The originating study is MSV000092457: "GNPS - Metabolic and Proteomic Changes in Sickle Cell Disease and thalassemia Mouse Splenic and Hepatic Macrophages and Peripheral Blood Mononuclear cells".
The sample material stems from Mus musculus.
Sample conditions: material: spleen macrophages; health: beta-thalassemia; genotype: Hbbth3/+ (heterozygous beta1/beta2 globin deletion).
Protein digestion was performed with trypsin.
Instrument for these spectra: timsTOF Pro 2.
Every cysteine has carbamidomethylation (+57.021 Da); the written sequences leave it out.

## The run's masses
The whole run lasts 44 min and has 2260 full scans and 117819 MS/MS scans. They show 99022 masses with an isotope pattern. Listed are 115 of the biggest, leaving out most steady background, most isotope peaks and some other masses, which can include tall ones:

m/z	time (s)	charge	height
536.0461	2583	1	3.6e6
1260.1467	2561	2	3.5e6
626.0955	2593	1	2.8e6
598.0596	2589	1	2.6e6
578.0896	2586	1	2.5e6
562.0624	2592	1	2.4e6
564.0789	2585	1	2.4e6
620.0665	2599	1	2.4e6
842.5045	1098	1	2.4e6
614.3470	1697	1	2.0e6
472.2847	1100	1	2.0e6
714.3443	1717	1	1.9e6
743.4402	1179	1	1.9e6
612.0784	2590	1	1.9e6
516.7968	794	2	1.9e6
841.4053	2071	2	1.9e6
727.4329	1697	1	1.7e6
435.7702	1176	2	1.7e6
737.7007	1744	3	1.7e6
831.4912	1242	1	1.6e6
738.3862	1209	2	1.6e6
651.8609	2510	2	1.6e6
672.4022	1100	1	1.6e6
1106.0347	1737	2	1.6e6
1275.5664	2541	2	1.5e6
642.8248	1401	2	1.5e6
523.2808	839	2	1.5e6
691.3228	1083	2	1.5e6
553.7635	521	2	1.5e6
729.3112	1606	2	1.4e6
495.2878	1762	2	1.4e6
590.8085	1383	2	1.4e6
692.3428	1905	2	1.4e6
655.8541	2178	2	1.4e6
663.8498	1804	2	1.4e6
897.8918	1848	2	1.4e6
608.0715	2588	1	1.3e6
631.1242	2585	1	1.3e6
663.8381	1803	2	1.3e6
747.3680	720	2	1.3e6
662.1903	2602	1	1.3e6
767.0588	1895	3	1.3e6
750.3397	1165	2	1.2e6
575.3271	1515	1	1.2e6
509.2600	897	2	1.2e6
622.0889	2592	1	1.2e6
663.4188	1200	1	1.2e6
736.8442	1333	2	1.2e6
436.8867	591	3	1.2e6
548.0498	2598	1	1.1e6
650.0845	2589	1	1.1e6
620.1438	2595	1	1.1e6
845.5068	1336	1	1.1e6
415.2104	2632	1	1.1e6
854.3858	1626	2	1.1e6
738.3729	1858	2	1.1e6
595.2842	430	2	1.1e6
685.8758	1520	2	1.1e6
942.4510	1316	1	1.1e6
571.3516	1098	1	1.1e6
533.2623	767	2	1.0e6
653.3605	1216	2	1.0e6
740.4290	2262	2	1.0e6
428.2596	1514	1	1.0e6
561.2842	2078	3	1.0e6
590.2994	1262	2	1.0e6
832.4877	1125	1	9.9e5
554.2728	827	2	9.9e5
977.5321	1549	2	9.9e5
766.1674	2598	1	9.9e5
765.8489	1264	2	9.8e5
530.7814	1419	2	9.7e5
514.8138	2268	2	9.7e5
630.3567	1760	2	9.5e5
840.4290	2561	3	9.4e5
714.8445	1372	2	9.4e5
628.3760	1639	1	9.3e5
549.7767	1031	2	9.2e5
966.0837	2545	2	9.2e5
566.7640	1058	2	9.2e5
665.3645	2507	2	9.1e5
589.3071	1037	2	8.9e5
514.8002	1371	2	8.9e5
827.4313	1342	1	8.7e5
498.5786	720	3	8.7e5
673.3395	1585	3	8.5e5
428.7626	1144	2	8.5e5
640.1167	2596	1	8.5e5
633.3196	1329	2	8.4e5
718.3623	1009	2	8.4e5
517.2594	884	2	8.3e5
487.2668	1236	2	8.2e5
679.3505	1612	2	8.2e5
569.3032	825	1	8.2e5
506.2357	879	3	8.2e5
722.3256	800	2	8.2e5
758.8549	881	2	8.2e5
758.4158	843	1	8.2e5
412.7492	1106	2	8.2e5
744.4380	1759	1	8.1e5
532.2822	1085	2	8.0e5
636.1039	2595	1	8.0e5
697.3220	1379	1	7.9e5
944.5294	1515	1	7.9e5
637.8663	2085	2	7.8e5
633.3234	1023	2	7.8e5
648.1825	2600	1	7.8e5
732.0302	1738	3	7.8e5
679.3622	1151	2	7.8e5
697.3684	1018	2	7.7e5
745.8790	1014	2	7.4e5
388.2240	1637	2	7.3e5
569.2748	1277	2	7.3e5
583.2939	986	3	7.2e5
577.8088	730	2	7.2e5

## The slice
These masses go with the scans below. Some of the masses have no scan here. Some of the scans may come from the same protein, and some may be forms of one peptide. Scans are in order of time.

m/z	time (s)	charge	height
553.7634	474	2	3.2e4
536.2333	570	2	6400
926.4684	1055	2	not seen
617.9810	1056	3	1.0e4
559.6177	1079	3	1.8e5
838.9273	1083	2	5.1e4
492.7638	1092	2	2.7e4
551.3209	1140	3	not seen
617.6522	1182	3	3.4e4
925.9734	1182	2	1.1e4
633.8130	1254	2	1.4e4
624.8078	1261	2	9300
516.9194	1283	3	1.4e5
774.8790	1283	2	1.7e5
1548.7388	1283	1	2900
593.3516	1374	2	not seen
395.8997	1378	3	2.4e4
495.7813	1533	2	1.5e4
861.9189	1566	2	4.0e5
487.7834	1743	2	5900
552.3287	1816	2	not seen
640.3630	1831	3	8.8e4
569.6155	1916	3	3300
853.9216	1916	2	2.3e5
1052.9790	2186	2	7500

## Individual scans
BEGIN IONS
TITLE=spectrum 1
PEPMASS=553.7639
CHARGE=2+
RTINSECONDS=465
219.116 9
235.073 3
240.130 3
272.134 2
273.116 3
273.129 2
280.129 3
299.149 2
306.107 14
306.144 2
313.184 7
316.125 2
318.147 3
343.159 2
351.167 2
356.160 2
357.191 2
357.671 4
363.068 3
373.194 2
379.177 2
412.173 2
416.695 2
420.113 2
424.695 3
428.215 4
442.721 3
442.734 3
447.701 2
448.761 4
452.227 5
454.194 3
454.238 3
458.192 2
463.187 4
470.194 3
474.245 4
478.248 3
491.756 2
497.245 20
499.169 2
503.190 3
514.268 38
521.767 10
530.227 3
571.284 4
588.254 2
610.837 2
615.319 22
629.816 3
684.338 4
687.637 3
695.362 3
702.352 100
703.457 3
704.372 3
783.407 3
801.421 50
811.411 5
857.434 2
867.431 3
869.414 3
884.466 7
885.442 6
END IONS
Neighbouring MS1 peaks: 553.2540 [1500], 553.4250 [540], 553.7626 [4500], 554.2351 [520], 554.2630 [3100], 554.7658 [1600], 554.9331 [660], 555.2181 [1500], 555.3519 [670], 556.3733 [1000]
Peak identities:
y_2-NH3+: 272.134
b_3+: 306.107
int AM(ox)V: 318.147
b_5-CH4SO+: 428.215
y_4-NH3+: 497.245
y_4+: 514.268
parent-CH4SO++: 521.767
y_5+: 615.319
y_6-H2O+: 684.338
y_6+: 702.352
y_7-H2O+: 783.407
y_7+: 801.421
Putative IDs:
#1 SAM(ox)VSTPQNR (85%)

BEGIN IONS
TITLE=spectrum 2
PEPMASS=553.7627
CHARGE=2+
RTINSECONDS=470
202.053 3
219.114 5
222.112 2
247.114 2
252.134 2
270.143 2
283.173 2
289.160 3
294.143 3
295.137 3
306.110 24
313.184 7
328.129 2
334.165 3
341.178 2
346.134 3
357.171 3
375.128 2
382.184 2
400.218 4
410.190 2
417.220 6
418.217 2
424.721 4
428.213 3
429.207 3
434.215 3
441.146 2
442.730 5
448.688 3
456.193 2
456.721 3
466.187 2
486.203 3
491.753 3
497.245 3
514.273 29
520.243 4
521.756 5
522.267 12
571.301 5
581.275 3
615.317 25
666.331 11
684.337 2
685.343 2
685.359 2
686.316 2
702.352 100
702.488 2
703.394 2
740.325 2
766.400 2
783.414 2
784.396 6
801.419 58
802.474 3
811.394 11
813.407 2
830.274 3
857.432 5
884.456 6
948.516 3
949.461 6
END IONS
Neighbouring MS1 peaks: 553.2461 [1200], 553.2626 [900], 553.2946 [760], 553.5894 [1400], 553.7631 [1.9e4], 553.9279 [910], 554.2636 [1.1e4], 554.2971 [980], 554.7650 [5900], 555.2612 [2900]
Same precursor as scan 1 and at about the same time. Shared peaks include that scan's b_3+, y_4+, y_5+, y_6+ and y_7+.
Peak identities:
y_2+: 289.160
b_3+: 306.110
b_4-CH4SO+: 341.178
y_3+: 417.220
b_5-CH4SO+: 428.213
y_4-NH3+: 497.245
y_4+: 514.273
y_5+: 615.317
y_6-H2O+: 684.337
y_6+: 702.352
y_7-H2O+: 783.414
y_7-NH3+: 784.396
y_7+: 801.419
y_8-CH4SO+: 884.456
Putative IDs:
#1 SAM(ox)VSTPQNR (99%)

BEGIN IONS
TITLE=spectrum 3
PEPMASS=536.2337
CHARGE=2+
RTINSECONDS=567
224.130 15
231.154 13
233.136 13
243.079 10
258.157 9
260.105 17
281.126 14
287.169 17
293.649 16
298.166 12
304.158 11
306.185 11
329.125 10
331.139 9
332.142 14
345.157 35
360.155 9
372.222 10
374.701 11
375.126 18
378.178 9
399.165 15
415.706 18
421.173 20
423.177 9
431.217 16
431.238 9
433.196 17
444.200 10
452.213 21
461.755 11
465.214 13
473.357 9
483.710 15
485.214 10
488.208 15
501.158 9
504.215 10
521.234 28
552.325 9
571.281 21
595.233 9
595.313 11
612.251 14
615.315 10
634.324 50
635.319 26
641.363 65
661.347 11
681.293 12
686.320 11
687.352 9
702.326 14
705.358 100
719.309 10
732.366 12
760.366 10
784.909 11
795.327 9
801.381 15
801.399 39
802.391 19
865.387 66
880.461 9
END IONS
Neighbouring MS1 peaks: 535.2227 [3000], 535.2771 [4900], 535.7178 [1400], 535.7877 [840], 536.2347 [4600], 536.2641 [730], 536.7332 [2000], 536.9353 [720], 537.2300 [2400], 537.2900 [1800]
Peak identities:
b_2+: 260.105
b_3+: 331.139
y_3+: 378.178
y_4+: 465.214
y_7-NH3+: 795.327
Putative IDs:
#1 VCALM(diox)SCAK (40%)

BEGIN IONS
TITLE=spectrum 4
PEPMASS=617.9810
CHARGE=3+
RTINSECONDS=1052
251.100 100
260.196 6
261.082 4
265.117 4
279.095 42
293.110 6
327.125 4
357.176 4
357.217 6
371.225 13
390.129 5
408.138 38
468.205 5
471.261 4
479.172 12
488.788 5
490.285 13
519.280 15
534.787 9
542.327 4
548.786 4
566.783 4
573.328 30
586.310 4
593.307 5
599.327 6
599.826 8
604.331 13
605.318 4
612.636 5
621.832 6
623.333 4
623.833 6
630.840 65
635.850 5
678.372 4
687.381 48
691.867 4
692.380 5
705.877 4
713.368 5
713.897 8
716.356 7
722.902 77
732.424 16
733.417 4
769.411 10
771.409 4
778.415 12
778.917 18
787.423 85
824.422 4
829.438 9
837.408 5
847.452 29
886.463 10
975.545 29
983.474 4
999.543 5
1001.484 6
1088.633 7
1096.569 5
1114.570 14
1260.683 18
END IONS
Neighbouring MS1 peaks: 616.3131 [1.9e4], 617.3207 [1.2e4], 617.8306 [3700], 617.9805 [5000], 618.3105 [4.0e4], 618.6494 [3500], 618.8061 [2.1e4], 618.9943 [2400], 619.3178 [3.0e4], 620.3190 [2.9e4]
Peak identities:
a_2+: 251.100
y_2+: 260.196
b_2-H2O+: 261.082
int YE-CO: 265.117
b_2+: 279.095
int YE: 293.110
int ALN(deam)G: 357.176
y_3-H2O+: 371.225
b_3-H2O+: 390.129
b_3+: 408.138
b_4+: 479.172
y_4+: 490.285
y_10++: 573.328
y_5-H2O+: 586.310
y_5+: 604.331
y_11-H2O++: 621.832
y_11++: 630.840
y_12-H2O++: 678.372
y_12++: 687.381
y_13-H2O++: 713.897
y_13++: 722.902
y_6+: 732.424
y_14-H2O++: 778.415
y_14-NH3++: 778.917
y_14++: 787.423
y_7-H2O+: 829.438
y_7+: 847.452
y_8+: 975.545
y_9+: 1088.633
y_11+: 1260.683
Putative IDs:
#1 DYEALN(deam)GLKDKNTELK (99%)

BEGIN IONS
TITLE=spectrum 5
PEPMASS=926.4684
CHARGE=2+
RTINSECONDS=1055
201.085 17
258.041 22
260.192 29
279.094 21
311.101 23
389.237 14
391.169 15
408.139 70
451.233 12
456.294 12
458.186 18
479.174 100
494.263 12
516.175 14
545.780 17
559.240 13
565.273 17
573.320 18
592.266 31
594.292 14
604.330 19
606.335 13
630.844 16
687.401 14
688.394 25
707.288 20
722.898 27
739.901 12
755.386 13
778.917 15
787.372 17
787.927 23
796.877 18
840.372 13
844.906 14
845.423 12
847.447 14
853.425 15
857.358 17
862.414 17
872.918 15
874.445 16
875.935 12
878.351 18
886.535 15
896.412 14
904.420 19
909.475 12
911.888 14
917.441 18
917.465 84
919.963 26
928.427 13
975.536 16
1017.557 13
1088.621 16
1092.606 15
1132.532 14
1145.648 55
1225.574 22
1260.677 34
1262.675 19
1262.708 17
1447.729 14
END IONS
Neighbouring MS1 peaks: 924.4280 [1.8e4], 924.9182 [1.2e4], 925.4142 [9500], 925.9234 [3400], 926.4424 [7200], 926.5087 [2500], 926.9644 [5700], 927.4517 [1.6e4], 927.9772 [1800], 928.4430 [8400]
Same neutral mass as scan 4, at another charge and at about the same time. Recurring here: scan 4's y_5+, y_7+, y_8+, y_9+, y_10++, y_11+, y_11++ and y_13++.
Peak identities:
int EA: 201.085
b_2+: 279.094
y_3+: 389.237
b_3+: 408.139
b_4+: 479.174
y_10++: 573.320
b_5+: 592.266
y_5+: 604.330
y_11++: 630.844
b_6+: 707.288
y_13++: 722.898
y_14-NH3++: 778.917
b_14++: 796.877
b_15-NH3++: 844.906
y_7+: 847.447
b_15++: 853.425
parent-H2O++: 917.465
y_8+: 975.536
y_9+: 1088.621
y_10+: 1145.648
y_11+: 1260.677
Putative IDs:
#1 DYEALN(deam)GLKDKNTELK (99%)

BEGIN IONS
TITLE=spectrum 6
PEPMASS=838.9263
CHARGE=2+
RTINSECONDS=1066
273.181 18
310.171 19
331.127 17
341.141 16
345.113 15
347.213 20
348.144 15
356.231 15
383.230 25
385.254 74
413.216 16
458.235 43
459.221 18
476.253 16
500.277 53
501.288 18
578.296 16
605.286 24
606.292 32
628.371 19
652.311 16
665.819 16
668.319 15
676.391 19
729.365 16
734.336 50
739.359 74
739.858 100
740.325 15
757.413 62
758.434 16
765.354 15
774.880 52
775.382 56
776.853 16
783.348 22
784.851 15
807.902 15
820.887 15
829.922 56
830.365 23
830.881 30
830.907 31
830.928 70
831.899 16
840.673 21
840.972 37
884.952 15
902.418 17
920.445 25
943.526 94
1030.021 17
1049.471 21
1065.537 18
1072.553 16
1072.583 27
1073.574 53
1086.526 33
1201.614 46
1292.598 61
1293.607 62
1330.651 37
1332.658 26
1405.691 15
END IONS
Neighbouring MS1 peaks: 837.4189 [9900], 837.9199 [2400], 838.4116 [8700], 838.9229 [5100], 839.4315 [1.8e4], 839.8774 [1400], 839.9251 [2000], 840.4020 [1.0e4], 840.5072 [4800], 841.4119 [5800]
Peak identities:
b_3+: 347.213
y_3+: 385.254
b_4-H2O+: 458.235
b_4-NH3+: 459.221
b_4+: 476.253
y_4+: 500.277
b_5+: 605.286
y_5+: 628.371
y_11++: 665.819
b_6+: 734.336
y_12++: 739.359
y_12++ 13C: 739.858
y_6+: 757.413
y_13++: 774.880
y_13++ 13C: 775.382
parent-H2O++: 829.922
b_8-H2O+: 902.418
b_8+: 920.445
y_8+: 943.526
b_9+: 1049.471
y_9+: 1072.553
y_10+: 1201.614
b_11+: 1292.598
b_11+ 13C: 1293.607
y_11+: 1330.651
b_12+: 1405.691
Putative IDs:
#1 KAFEEESVEKDIPR (99%)

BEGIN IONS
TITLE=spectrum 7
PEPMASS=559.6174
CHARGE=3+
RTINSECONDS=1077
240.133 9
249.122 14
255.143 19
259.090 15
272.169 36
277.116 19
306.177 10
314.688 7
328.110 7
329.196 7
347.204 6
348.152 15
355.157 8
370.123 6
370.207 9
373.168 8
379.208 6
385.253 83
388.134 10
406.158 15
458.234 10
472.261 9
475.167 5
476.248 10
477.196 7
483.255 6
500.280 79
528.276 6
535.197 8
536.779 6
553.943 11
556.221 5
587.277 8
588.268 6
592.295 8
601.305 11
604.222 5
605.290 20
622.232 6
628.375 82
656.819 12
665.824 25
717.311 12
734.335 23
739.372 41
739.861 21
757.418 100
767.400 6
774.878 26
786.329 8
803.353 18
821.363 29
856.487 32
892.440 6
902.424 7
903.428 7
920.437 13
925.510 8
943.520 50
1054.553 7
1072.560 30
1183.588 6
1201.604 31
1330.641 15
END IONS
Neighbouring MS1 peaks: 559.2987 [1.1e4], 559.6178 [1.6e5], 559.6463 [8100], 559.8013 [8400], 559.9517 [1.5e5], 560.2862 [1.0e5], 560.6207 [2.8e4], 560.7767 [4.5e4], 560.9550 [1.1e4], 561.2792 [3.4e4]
The same neutral mass as scan 6, in a different charge state and at about the same time. Recurring here: scan 6's y_5+, y_6+, y_8+, y_9+, y_10+, y_11+, y_11++ and y_13++.
Peak identities:
int FE-CO: 249.122
y_2-NH3+: 255.143
int EE: 259.090
y_2+: 272.169
int FE: 277.116
y_5-NH3++: 306.177
y_5++: 314.688
b_3-H2O+: 329.196
b_3+: 347.204
int AFE: 348.152
int EKD-H2O: 355.157
int EEE-H2O: 370.123
y_6-H2O++: 370.207
int EKD: 373.168
y_6++: 379.208
y_3+: 385.253
int EEE: 388.134
int FEE: 406.158
b_4-H2O+: 458.234
y_8++: 472.261
int EEES: 475.167
b_4+: 476.248
int AFEE: 477.196
y_4-NH3+: 483.255
y_4+: 500.280
y_9-NH3++: 528.276
int FEEE: 535.197
y_9++: 536.779
parent-NH3+++: 553.943
b_5-H2O+: 587.277
b_5-NH3+: 588.268
y_10-H2O++: 592.295
y_10++: 601.305
b_5+: 605.290
y_5+: 628.375
y_11-H2O++: 656.819
y_11++: 665.824
b_6-NH3+: 717.311
b_6+: 734.335
y_6+: 757.418
y_13++: 774.878
b_7-H2O+: 803.353
b_7+: 821.363
y_7+: 856.487
a_8+: 892.440
b_8-H2O+: 902.424
b_8-H2O+ 13C: 903.428
b_8+: 920.437
y_8-H2O+: 925.510
y_8+: 943.520
y_9-H2O+: 1054.553
y_9+: 1072.560
y_10-H2O+: 1183.588
y_10+: 1201.604
y_11+: 1330.641
Putative IDs:
#1 KAFEEESVEKDIPR (99%)

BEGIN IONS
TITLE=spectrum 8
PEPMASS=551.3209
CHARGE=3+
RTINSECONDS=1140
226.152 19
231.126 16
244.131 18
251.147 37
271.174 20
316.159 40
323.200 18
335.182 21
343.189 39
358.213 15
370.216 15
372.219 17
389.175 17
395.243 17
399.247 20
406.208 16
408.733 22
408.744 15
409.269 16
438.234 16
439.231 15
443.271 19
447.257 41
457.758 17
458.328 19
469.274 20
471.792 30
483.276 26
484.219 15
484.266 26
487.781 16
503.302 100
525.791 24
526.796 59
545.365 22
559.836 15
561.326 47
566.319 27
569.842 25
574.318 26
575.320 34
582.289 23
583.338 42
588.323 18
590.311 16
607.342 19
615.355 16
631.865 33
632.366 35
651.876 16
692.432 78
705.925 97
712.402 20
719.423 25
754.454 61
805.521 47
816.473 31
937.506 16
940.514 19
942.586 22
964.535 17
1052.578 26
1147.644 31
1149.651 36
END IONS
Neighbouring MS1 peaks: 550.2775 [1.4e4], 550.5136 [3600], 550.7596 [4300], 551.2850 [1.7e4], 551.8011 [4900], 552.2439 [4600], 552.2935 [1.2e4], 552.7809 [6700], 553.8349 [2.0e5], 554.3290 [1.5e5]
Peak identities:
int PPKD: 438.234
int LFSV: 447.257
y_4+: 458.328
int PKDK: 469.274
y_8++: 471.792
y_13+++: 503.302
y_5+: 545.365
b_6+: 582.289
y_6+: 692.432
y_12++: 705.925
int PKDKHL: 719.423
y_13++: 754.454
y_7+: 805.521
y_8+: 942.586
Putative IDs:
#1 GSPPKDKHLFSVLVK (99%)

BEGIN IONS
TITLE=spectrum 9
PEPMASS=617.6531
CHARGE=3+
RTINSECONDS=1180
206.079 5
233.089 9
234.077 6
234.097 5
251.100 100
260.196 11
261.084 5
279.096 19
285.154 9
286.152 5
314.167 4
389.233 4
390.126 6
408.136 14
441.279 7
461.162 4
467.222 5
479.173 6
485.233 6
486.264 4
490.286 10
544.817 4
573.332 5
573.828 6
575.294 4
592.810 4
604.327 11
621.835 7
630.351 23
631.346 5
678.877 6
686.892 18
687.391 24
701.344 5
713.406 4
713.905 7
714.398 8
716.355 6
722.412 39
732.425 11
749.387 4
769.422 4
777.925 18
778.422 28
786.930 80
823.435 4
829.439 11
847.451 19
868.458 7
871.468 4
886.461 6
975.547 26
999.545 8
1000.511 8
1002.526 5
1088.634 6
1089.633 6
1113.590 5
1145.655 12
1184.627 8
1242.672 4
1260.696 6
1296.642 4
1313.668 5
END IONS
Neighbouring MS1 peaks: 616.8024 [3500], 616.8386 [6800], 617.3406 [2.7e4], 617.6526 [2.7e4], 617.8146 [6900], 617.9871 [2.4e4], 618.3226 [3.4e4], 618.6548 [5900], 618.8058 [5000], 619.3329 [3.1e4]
Relative to scan 4, this peptide measures about 0.98 Da lighter. Recurring here: that scan's y_2+, y_4+, y_5+, y_6+, y_7+, y_8+, y_9+ and y_10++. Moved by the same mass, divided by the ion's charge: that scan's y_11++ to 630.351, y_12++ to 686.892, y_13++ to 722.412, y_14++ to 786.930.
Peak identities:
a_2+: 251.100
y_2+: 260.196
b_2-H2O+: 261.084
b_2+: 279.096
int LNG: 285.154
int EAL: 314.167
y_3+: 389.233
b_3-H2O+: 390.126
b_3+: 408.136
b_4-H2O+: 461.162
b_4+: 479.173
int KDKN: 486.264
y_4+: 490.286
y_9++: 544.817
y_10++: 573.332
y_5+: 604.327
y_11-NH3++: 621.835
y_11++: 630.351
y_12++: 686.892
y_12++ 13C: 687.391
y_13-H2O++: 713.406
y_13-NH3++: 713.905
y_13++: 722.412
y_6+: 732.425
y_14-H2O++: 777.925
y_14-NH3++: 778.422
y_14++: 786.930
y_7-H2O+: 829.439
y_7+: 847.451
y_15++: 868.458
y_8+: 975.547
y_9+: 1088.634
y_9+ 13C: 1089.633
y_10+: 1145.655
y_11-NH3+: 1242.672
Putative IDs:
#1 DYEALNGLKDKNTELK (99%)

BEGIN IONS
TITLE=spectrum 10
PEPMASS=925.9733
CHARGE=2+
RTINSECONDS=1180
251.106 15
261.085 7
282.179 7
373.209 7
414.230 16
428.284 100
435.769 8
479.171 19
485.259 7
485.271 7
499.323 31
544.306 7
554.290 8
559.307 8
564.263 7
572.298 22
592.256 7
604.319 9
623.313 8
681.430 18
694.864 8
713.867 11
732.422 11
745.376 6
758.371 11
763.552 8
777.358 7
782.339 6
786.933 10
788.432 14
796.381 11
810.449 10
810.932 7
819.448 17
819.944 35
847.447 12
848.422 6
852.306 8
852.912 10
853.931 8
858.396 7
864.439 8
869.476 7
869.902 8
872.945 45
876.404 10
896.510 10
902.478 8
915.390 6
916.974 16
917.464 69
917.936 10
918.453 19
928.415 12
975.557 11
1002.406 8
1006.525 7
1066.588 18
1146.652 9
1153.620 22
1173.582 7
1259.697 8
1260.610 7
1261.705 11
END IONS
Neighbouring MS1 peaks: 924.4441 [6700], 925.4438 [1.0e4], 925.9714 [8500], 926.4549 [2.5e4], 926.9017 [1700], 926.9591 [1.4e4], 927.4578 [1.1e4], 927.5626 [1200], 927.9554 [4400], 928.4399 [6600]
The same neutral mass as scan 9, in a different charge state and at about the same time. Recurring here: scan 9's b_4+, y_5+, y_6+, y_7+, y_8+ and y_14++.
Peak identities:
a_2+: 251.106
b_2-H2O+: 261.085
int GLKD: 414.230
b_4+: 479.171
a_5+: 564.263
b_5+: 592.256
y_5+: 604.319
y_6+: 732.422
y_14++: 786.933
b_14++: 796.381
y_7+: 847.447
b_15++: 852.912
b_8-H2O+: 858.396
b_8+: 876.404
parent-H2O++: 916.974
parent-NH3++: 917.464
y_8+: 975.557
y_11+: 1259.697
Putative IDs:
#1 DYEALNGLKDKNTELK (99%)

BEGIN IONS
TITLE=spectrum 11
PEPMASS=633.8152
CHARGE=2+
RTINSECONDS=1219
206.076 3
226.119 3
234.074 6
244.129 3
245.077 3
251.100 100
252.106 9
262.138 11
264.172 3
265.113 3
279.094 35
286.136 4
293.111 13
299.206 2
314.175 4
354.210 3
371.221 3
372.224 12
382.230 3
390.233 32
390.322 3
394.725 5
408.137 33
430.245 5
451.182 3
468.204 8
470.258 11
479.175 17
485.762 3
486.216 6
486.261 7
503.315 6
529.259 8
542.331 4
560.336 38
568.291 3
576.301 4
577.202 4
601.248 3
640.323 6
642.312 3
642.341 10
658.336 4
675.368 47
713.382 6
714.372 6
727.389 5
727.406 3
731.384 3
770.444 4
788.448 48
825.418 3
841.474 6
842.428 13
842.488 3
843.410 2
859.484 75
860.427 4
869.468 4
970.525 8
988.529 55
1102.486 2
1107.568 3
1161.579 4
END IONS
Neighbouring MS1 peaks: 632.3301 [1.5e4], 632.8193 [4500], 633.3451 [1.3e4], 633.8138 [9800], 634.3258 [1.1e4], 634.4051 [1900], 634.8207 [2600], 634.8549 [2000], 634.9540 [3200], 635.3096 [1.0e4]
Relative to scan 4, this peptide measures about 585.31 Da lighter. Recurring here: that scan's b_2+, b_3+ and b_4+. Shifted by that mass, divided by the ion's charge: that scan's y_7+ to 262.138 (y_2+ here), y_8+ to 390.233 (y_3+ here), y_11+ to 675.368 (y_6+ here), y_12++ to 394.725 (y_7++ here), y_13++ to 430.245 (y_8++ here).
Peak identities:
y_2-H2O+: 244.129
a_2+: 251.100
y_2+: 262.138
b_2+: 279.094
int LN(deam)G: 286.136
int YE: 293.111
int GLK: 299.206
y_3-H2O+: 372.224
y_3+: 390.233
y_7++: 394.725
b_3+: 408.137
y_8++: 430.245
a_4+: 451.182
b_4+: 479.175
y_9-H2O++: 485.762
y_4+: 503.315
y_5-H2O+: 542.331
y_5+: 560.336
y_10++: 576.301
y_6-NH3+: 658.336
y_6+: 675.368
y_7-H2O+: 770.444
y_7+: 788.448
y_8-H2O+: 841.474
y_8+: 859.484
y_9-H2O+: 970.525
y_9+: 988.529
Putative IDs:
#1 DYEALN(deam)GLKDK (99%)

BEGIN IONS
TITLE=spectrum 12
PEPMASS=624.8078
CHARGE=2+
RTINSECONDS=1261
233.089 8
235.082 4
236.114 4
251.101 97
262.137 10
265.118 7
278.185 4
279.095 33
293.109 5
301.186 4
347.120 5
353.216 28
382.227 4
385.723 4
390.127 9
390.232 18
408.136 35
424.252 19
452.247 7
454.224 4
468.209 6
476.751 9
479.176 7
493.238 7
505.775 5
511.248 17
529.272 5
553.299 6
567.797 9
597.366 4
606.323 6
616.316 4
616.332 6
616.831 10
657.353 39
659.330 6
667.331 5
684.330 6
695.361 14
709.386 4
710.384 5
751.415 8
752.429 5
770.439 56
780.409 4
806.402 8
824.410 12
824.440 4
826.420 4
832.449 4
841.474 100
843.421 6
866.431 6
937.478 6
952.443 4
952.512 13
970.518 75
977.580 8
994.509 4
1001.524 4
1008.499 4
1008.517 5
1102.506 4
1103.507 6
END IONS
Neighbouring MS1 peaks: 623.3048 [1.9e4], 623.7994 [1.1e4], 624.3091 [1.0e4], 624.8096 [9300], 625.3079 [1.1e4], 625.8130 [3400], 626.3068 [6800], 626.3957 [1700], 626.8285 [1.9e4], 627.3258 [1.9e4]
Against scan 11, this peptide measures about 18.01 Da lighter. Shared peaks include that scan's b_2+, b_3+, b_4+, y_2+ and y_3+. Moved by the same mass, divided by the ion's charge: scan 11's y_6+ to 657.353, y_7+ to 770.439, y_7++ to 385.723, y_8+ to 841.474, y_9+ to 970.518.
Peak identities:
a_2+: 251.101
y_2+: 262.137
int YE-CO: 265.118
b_2+: 279.095
int YE: 293.109
y_7++: 385.723
b_3-H2O+: 390.127
y_3+: 390.232
b_3+: 408.136
y_9-H2O++: 476.751
b_4+: 479.176
y_6+: 657.353
y_7-H2O+: 752.429
y_7+: 770.439
y_8-NH3+: 824.440
y_8+: 841.474
y_9-H2O+: 952.512
y_9+: 970.518
b_10+: 1102.506
b_10+ 13C: 1103.507
Putative IDs:
#1 DYEALN(-nh3)GLKDK (70%)

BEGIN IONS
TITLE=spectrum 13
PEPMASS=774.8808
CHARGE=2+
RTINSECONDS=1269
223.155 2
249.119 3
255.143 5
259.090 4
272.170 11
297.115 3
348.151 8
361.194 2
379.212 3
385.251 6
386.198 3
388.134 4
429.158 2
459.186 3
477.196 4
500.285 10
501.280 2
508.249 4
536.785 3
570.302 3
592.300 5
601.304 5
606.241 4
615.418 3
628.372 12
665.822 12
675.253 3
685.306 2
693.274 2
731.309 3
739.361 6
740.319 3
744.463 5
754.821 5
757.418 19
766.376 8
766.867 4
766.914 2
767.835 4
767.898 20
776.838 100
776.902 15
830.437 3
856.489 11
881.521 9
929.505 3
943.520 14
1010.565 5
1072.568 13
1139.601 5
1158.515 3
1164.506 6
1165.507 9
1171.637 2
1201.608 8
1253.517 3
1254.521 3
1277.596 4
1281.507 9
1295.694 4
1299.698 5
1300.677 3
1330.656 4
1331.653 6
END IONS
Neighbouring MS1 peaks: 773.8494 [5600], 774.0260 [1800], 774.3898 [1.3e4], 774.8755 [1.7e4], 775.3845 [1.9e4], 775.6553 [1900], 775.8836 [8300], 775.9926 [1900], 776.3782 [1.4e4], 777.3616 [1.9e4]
Compared with scan 7, this peptide measures about 128.08 Da lighter. The peaks in common include that scan's y_7+, y_8+, y_9+, y_9++, y_10+, y_10++, y_11+ and y_11++. Moved by the same mass: scan 7's b_5+ to 477.196 (b_4+ here), b_6+ to 606.241 (b_5+ here), b_7+ to 693.274 (b_6+ here).
Peak identities:
y_2-NH3+: 255.143
int EE: 259.090
y_2+: 272.170
b_3+: 348.151
y_6++: 379.212
y_3+: 385.251
int EEE: 388.134
b_4-H2O+: 459.186
b_4+: 477.196
y_4+: 500.285
y_9++: 536.785
y_10-H2O++: 592.300
y_10++: 601.304
b_5+: 606.241
y_5+: 628.372
y_11++: 665.822
b_6-H2O+: 675.253
b_6+: 693.274
y_12++: 739.361
y_6+: 757.418
parent-NH3++: 766.376
y_7+: 856.489
y_8+: 943.520
y_9+: 1072.568
b_10+: 1164.506
b_10+ 13C: 1165.507
y_10+: 1201.608
b_11+: 1277.596
y_11+: 1330.656
Putative IDs:
#1 AFEEESVEKDIPR (99%)

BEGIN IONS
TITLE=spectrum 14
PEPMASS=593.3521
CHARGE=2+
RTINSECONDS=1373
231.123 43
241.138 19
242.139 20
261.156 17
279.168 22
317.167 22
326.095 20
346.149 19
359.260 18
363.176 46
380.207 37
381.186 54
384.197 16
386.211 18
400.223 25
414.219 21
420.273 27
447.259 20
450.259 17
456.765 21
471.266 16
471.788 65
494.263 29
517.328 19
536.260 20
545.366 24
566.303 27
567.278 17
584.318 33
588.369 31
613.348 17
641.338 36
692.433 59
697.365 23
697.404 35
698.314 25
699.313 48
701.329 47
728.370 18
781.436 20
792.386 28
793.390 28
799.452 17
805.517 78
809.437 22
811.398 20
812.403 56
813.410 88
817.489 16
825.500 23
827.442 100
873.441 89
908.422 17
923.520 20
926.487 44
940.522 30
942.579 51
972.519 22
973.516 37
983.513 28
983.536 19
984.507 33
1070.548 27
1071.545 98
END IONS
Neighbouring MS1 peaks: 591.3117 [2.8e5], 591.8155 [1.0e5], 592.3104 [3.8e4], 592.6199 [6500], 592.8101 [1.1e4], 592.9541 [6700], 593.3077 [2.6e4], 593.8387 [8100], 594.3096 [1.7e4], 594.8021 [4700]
Against scan 8, the neutral mass is about 466.25 Da lighter. Shared peaks include that scan's y_5+, y_6+, y_7+, y_8+ and y_8++.
Peak identities:
y_3+: 359.260
b_3-H2O+: 363.176
b_3+: 381.186
b_7++: 414.219
int LFSV: 447.259
y_8++: 471.788
b_4+: 494.263
y_5+: 545.366
b_5+: 641.338
y_6+: 692.433
b_6+: 728.370
y_7+: 805.517
b_7-H2O+: 809.437
b_7+: 827.442
b_8+: 940.522
y_8+: 942.579
Putative IDs:
#1 DKHLFSVLVK (99%)

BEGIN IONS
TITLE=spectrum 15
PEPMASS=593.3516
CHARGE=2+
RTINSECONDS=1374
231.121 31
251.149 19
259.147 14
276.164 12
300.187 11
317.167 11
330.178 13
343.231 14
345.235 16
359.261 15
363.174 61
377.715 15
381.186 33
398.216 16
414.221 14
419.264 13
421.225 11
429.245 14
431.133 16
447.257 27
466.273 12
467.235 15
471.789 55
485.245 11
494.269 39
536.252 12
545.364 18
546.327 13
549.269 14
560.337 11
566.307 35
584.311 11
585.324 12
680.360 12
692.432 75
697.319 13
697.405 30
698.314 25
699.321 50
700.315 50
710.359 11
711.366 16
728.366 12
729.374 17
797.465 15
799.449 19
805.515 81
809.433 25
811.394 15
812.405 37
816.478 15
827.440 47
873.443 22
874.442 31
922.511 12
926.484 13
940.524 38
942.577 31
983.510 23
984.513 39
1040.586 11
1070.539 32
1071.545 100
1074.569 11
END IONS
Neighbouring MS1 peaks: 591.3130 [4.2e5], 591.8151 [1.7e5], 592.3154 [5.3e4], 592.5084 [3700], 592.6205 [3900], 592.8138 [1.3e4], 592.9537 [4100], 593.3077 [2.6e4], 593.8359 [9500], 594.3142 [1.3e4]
Same precursor as scan 14 and at about the same time. Shared peaks include that scan's b_7++, b_8+, y_3+, y_5+, y_6+, y_7+, y_8+ and y_8++.
Peak identities:
y_3+: 359.261
b_3-H2O+: 363.174
b_3+: 381.186
int HLF: 398.216
b_7++: 414.221
int LFSV: 447.257
a_4+: 466.273
y_8++: 471.789
int HLFS: 485.245
b_4+: 494.269
y_5+: 545.364
y_6+: 692.432
b_6-H2O+: 710.359
b_6+: 728.366
y_7+: 805.515
b_7-H2O+: 809.433
b_7+: 827.440
b_8-H2O+: 922.511
b_8+: 940.524
y_8+: 942.577
Putative IDs:
#1 DKHLFSVLVK (99%)

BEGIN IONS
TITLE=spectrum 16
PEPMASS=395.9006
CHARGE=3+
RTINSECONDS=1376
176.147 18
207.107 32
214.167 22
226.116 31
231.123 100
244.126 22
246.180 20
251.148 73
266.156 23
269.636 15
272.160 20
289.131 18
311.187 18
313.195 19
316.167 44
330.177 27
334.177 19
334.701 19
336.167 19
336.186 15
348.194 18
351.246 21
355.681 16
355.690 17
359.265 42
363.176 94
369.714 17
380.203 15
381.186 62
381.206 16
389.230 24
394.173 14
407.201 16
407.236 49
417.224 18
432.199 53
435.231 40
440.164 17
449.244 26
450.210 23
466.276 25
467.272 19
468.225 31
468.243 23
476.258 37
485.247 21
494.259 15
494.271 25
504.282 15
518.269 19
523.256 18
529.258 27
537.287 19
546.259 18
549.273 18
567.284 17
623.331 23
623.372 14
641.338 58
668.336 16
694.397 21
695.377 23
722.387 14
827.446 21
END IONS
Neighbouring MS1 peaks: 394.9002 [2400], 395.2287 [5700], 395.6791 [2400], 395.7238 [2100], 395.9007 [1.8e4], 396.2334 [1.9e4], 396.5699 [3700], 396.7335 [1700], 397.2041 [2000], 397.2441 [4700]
The same neutral mass as scan 15, at another charge and at about the same time. Shared peaks include that scan's b_3+, b_4+, b_7+ and y_3+.
Peak identities:
b_2-H2O+: 226.116
b_2+: 244.126
y_2+: 246.180
int FSV-H2O: 316.167
int FSV: 334.177
b_6-H2O++: 355.681
y_3+: 359.265
b_3-H2O+: 363.176
b_3+: 381.186
a_4+: 466.276
b_4-H2O+: 476.258
int HLFS: 485.247
b_4+: 494.271
b_5-H2O+: 623.331
b_5+: 641.338
b_7+: 827.446
Putative IDs:
#1 DKHLFSVLVK (95%)

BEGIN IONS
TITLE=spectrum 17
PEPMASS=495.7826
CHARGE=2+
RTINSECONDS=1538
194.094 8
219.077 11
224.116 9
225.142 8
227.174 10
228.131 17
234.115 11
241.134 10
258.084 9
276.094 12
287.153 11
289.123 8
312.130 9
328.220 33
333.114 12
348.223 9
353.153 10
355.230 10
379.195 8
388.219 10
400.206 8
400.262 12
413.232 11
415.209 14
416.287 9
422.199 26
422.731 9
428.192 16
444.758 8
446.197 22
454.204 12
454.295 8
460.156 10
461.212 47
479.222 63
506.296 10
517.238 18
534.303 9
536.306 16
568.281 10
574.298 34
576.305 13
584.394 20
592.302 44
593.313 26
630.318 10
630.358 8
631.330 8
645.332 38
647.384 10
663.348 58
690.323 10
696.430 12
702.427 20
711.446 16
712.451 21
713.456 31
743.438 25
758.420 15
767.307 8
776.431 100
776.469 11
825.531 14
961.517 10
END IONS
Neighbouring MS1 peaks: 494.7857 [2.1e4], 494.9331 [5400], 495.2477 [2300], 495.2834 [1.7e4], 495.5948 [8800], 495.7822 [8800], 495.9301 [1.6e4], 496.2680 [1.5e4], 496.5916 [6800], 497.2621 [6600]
Peak identities:
int IGG: 228.131
b_3+: 328.220
int LAIG: 355.230
y_3+: 422.199
int IGGW(diox): 446.197
y_4-H2O+: 461.212
y_4+: 479.222
y_5+: 592.302
y_6+: 663.348
y_7+: 776.431
Putative IDs:
#1 TLLAIGGW(diox)K (85%)

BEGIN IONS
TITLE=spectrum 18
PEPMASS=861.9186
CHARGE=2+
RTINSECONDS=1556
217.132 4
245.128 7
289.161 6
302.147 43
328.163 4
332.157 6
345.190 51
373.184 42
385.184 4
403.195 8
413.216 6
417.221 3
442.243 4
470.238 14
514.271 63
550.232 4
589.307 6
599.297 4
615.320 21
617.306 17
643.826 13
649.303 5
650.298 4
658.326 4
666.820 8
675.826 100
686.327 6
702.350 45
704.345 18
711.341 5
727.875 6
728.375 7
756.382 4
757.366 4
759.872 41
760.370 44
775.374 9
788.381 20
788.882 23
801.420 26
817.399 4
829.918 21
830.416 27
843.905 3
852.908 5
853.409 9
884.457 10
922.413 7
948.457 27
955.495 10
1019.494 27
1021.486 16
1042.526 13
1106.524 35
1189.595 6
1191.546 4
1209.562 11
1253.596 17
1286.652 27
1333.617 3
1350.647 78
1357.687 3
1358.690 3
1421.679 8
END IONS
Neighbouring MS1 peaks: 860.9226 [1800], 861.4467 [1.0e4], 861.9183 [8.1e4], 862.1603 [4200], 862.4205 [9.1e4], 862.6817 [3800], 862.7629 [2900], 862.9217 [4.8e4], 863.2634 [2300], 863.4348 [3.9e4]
Relative to scan 1, the neutral mass is about 616.31 Da heavier. The peaks in common include that scan's y_4+, y_5+, y_6+ and y_7+. Moved by the same mass: that scan's b_3+ to 922.413 (b_9+ here).
Peak identities:
int PF-CO: 217.132
int PF: 245.128
y_2+: 289.161
b_3+: 302.147
a_4+: 345.190
b_4+: 373.184
int APFS: 403.195
int PAPF: 413.216
y_3+: 417.221
a_5+: 442.243
b_5+: 470.238
y_4+: 514.271
int PFSAM(ox): 550.232
b_6-H2O+: 599.297
y_5+: 615.320
b_6+: 617.306
y_12-CH4SO++: 643.826
int PFSAM(ox)V: 649.303
y_12-H2O++: 666.820
y_12++: 675.826
b_7-H2O+: 686.327
y_6+: 702.350
b_7+: 704.345
y_13++: 711.341
y_14-CH4SO++: 727.875
y_14-CH4SO++ 13C: 728.375
y_15-CH4SO++: 756.382
b_8-H2O+: 757.366
y_14++: 759.872
y_14++ 13C: 760.370
b_8+: 775.374
y_15++: 788.381
y_15++ 13C: 788.882
y_7+: 801.420
parent-CH4SO++: 829.918
parent-CH4SO++ 13C: 830.416
parent-H2O++: 852.908
parent-NH3++: 853.409
y_8-CH4SO+: 884.457
b_9+: 922.413
y_8+: 948.457
y_9-CH4SO+: 955.495
y_9+: 1019.494
b_10+: 1021.486
y_10-CH4SO+: 1042.526
y_10+: 1106.524
y_11-CH4SO+: 1189.595
b_12-H2O+: 1191.546
b_12+: 1209.562
y_11+: 1253.596
y_12-CH4SO+: 1286.652
y_12-NH3+: 1333.617
y_12+: 1350.647
y_13-CH4SO+: 1357.687
y_13-CH4SO+ 13C: 1358.690
y_13+: 1421.679
Putative IDs:
#1 FGPAPFSAM(ox)VSTPQNR (99%)

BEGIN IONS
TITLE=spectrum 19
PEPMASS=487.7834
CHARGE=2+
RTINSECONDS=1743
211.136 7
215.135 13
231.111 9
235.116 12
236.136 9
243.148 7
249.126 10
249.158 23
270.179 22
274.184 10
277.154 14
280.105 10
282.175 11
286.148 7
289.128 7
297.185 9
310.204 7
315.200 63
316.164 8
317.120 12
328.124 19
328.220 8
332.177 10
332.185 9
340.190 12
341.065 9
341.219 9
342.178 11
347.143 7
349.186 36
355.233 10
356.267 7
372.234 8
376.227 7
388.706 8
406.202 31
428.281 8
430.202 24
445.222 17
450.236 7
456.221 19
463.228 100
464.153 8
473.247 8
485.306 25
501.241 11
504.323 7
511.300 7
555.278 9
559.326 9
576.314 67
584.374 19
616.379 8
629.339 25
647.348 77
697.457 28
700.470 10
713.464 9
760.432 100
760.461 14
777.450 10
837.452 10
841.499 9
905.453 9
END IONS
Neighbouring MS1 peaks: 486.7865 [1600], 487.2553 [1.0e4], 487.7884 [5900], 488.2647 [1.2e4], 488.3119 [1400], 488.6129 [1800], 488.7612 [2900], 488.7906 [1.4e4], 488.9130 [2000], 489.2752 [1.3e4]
Against scan 17, this peptide measures about 16.00 Da lighter. Recurring here: that scan's b_3+. Moved by the same mass: scan 17's y_3+ to 406.202, y_4+ to 463.228, y_5+ to 576.314, y_6+ to 647.348, y_7+ to 760.432.
Peak identities:
b_2+: 215.135
b_3+: 328.220
y_2+: 349.186
int LAIG: 355.233
y_3+: 406.202
y_4+: 463.228
y_5+: 576.314
y_6+: 647.348
y_7+: 760.432
Putative IDs:
#1 TLLAIGGW(ox)K (70%)

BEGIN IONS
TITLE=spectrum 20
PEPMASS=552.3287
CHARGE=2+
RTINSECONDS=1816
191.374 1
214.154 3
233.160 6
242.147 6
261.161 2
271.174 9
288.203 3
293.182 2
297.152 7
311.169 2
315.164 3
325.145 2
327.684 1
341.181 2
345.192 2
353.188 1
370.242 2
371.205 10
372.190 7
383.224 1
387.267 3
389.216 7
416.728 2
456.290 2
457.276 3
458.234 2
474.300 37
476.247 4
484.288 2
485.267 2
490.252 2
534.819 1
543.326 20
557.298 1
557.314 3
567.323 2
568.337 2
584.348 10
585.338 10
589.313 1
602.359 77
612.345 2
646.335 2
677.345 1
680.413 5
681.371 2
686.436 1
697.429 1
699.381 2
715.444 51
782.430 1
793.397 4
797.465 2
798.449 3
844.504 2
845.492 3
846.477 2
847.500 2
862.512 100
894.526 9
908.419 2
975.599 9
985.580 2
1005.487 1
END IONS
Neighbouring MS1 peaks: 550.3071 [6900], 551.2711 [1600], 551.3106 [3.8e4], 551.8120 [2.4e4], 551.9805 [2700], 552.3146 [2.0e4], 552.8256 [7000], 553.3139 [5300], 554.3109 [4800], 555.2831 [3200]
Peak identities:
a_2+: 214.154
b_2+: 242.147
y_2-NH3+: 271.174
y_2+: 288.203
int QSV-H2O: 297.152
int QSV: 315.164
y_3-NH3+: 370.242
b_3-H2O+: 371.205
b_3-NH3+: 372.190
y_3+: 387.267
b_3+: 389.216
y_4-H2O+: 456.290
y_4-NH3+: 457.276
y_4+: 474.300
int FIQS: 476.247
b_4-H2O+: 484.288
b_4-NH3+: 485.267
parent-H2O++: 543.326
y_5-H2O+: 584.348
y_5-NH3+: 585.338
y_5+: 602.359
b_5-H2O+: 612.345
y_6-H2O+: 697.429
b_6-H2O+: 699.381
y_6+: 715.444
b_7-H2O+: 798.449
y_7-H2O+: 844.504
y_7-NH3+: 845.492
y_7+: 862.512
y_8+: 975.599
Putative IDs:
#1 QIFIQSVIR (99%)

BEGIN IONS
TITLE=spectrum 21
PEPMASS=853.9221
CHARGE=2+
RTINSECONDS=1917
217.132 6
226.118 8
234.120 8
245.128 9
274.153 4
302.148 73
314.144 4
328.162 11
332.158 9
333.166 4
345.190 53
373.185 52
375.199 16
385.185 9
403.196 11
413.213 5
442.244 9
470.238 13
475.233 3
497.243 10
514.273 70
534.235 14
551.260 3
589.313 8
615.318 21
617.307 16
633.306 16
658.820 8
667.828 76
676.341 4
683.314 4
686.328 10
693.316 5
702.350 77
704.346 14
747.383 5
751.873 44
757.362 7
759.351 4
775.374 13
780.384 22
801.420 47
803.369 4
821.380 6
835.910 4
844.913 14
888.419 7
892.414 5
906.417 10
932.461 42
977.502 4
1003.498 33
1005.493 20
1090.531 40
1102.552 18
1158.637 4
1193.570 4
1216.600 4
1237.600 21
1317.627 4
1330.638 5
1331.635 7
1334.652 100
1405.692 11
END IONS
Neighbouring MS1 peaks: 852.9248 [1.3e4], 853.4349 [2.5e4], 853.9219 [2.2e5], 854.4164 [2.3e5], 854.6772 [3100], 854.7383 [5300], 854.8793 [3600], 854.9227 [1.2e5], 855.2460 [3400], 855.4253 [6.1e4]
Compared with scan 18, the neutral mass is about 15.99 Da lighter. The peaks in common include that scan's b_5+, b_6+, b_7+, b_8+, y_4+, y_5+, y_6+ and y_7+. Shifted by that mass: that scan's b_9+ to 906.417, b_10+ to 1005.493, b_12+ to 1193.570, y_8+ to 932.461, y_9+ to 1003.498.
Peak identities:
int PF-CO: 217.132
int PQ: 226.118
int PF: 245.128
a_3+: 274.153
b_3+: 302.148
int PFS: 332.158
a_4+: 345.190
b_4+: 373.185
int APFS: 403.196
a_5+: 442.244
b_5+: 470.238
y_4-NH3+: 497.243
y_4+: 514.273
int PFSAM: 534.235
a_6+: 589.313
y_5+: 615.318
b_6+: 617.307
int PFSAMV: 633.306
y_12-H2O++: 658.820
y_12++: 667.828
a_7+: 676.341
b_7-H2O+: 686.328
y_6+: 702.350
b_7+: 704.346
a_8+: 747.383
y_14++: 751.873
b_8-H2O+: 757.362
b_8+: 775.374
y_15++: 780.384
y_7+: 801.420
parent-H2O++: 844.913
b_9+: 906.417
y_8+: 932.461
y_9+: 1003.498
b_10+: 1005.493
y_10+: 1090.531
b_12+: 1193.570
y_11+: 1237.600
y_12-NH3+: 1317.627
y_12+: 1334.652
y_13+: 1405.692
Putative IDs:
#1 FGPAPFSAMVSTPQNR (99%)

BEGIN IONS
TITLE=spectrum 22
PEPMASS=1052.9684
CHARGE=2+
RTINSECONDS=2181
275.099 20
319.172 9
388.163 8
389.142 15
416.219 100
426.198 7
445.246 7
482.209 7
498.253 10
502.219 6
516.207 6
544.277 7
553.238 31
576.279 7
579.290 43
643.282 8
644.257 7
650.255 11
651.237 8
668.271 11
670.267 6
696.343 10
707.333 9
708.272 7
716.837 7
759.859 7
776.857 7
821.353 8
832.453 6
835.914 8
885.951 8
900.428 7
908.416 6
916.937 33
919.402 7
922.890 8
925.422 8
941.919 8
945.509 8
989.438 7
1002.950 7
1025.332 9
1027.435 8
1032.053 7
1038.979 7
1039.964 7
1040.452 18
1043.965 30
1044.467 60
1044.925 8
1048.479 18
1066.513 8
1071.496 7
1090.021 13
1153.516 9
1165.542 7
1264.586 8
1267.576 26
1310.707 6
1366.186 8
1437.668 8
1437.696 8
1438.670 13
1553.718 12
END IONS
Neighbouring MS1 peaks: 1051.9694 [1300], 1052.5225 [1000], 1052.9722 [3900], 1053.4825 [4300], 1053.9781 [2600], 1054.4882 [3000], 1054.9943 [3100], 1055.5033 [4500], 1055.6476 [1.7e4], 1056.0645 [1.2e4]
Peak identities:
b_2-NH3+: 275.099
y_3+: 319.172
b_3-H2O+: 388.163
b_3-NH3+: 389.142
y_4+: 416.219
b_4+: 553.238
y_5+: 579.290
b_5-H2O+: 650.255
b_5-NH3+: 651.237
b_5+: 668.271
y_6+: 707.333
b_6-NH3+: 708.272
y_13++: 776.857
b_7-NH3+: 821.353
y_7+: 925.422
y_8+: 1040.452
parent-H2O++: 1043.965
parent-NH3++: 1044.467
b_9-NH3+: 1048.479
y_9+: 1153.516
y_10+: 1267.576
y_12+: 1437.668
y_12+ 13C: 1438.670
Putative IDs:
#1 QYNFDGLNLDW(diox)QYPGSR (90%)

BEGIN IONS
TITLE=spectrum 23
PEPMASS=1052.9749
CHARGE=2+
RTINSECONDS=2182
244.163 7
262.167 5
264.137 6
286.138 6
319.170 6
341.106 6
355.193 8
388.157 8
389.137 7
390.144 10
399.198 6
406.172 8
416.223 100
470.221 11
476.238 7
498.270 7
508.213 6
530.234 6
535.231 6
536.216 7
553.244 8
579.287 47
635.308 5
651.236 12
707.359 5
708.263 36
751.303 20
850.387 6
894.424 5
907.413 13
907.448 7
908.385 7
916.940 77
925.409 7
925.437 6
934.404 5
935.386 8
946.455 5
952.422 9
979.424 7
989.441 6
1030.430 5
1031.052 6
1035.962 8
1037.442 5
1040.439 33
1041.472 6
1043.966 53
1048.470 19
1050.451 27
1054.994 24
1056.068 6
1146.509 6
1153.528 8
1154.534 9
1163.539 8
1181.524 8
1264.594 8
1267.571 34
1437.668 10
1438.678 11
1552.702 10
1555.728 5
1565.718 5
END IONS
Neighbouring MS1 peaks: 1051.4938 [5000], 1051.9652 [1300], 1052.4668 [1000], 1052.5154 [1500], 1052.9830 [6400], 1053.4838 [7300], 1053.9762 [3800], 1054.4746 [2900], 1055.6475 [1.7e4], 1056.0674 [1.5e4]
Same precursor as scan 22 and at about the same time. Shared peaks include that scan's y_3+, y_4+, y_5+, y_7+, y_8+, y_9+, y_10+ and y_12+.
Peak identities:
a_2+: 264.137
int DGL: 286.138
y_3+: 319.170
b_3-H2O+: 388.157
y_4-NH3+: 399.198
b_3+: 406.172
y_4+: 416.223
b_4-H2O+: 535.231
b_4-NH3+: 536.216
b_4+: 553.244
y_5+: 579.287
b_5-NH3+: 651.236
y_6+: 707.359
b_6-NH3+: 708.263
y_14++: 850.387
y_15++: 907.413
y_7-NH3+: 908.385
y_7+: 925.409
b_8-H2O+: 934.404
b_8-NH3+: 935.386
b_8+: 952.422
y_8+: 1040.439
parent-H2O++: 1043.966
b_9-NH3+: 1048.470
y_9+: 1153.528
y_9+ 13C: 1154.534
y_10+: 1267.571
y_12+: 1437.668
y_12+ 13C: 1438.678
y_13+: 1552.702
Putative IDs:
#1 QYNFDGLNLDW(diox)QYPGSR (90%)

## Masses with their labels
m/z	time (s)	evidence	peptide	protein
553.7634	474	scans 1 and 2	SAM(ox)VSTPQNR	Chil3
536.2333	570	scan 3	VCALM(diox)SCAK (only a guess)	Akr1b1, if the peptide is right
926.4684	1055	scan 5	DYEALN(deam)GLKDKNTELK	Chil3
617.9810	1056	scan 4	DYEALN(deam)GLKDKNTELK	Chil3
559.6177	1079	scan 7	KAFEEESVEKDIPR	Chil3
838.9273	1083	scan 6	KAFEEESVEKDIPR	Chil3
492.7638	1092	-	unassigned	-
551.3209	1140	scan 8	GSPPKDKHLFSVLVK	Chil3
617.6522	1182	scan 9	DYEALNGLKDKNTELK	Chil3
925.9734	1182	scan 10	DYEALNGLKDKNTELK	Chil3
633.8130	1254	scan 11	DYEALN(deam)GLKDK	Chil3
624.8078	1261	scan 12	DYEALN(-nh3)GLKDK (uncertain)	Chil3, if the peptide is right
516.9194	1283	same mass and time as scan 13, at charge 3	AFEEESVEKDIPR	Chil3
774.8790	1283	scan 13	AFEEESVEKDIPR	Chil3
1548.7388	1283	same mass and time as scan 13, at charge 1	AFEEESVEKDIPR	Chil3
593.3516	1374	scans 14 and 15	DKHLFSVLVK	Chil3
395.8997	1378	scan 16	DKHLFSVLVK	Chil3
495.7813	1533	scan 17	TLLAIGGW(diox)K	Chil3 (or a close relative)
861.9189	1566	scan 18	FGPAPFSAM(ox)VSTPQNR	Chil3
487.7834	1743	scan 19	TLLAIGGW(ox)K (uncertain)	Chil3 (or a close relative), if the peptide is right
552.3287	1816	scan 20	QIFIQSVIR	Chil3
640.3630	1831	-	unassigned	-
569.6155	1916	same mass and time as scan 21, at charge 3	FGPAPFSAMVSTPQNR	Chil3
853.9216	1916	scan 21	FGPAPFSAMVSTPQNR	Chil3
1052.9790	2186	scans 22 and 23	QYNFDGLNLDW(diox)QYPGSR	Chil3 (or a close relative)

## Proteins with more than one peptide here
- Scans 1, 2, 4, 5, 6, 7, 8, 9, 10, 11, 13, 14, 15, 16, 17, 18, 20, 21, 22 and 23: 11 peptides of Chitinase-like protein 3 (Chil3, O35744). These scans cover residues 76-125, 129-160 and 164-177 of its 398 residues. 2 of the peptides could also come from a close relative. Scans 12 and 19 may belong here too.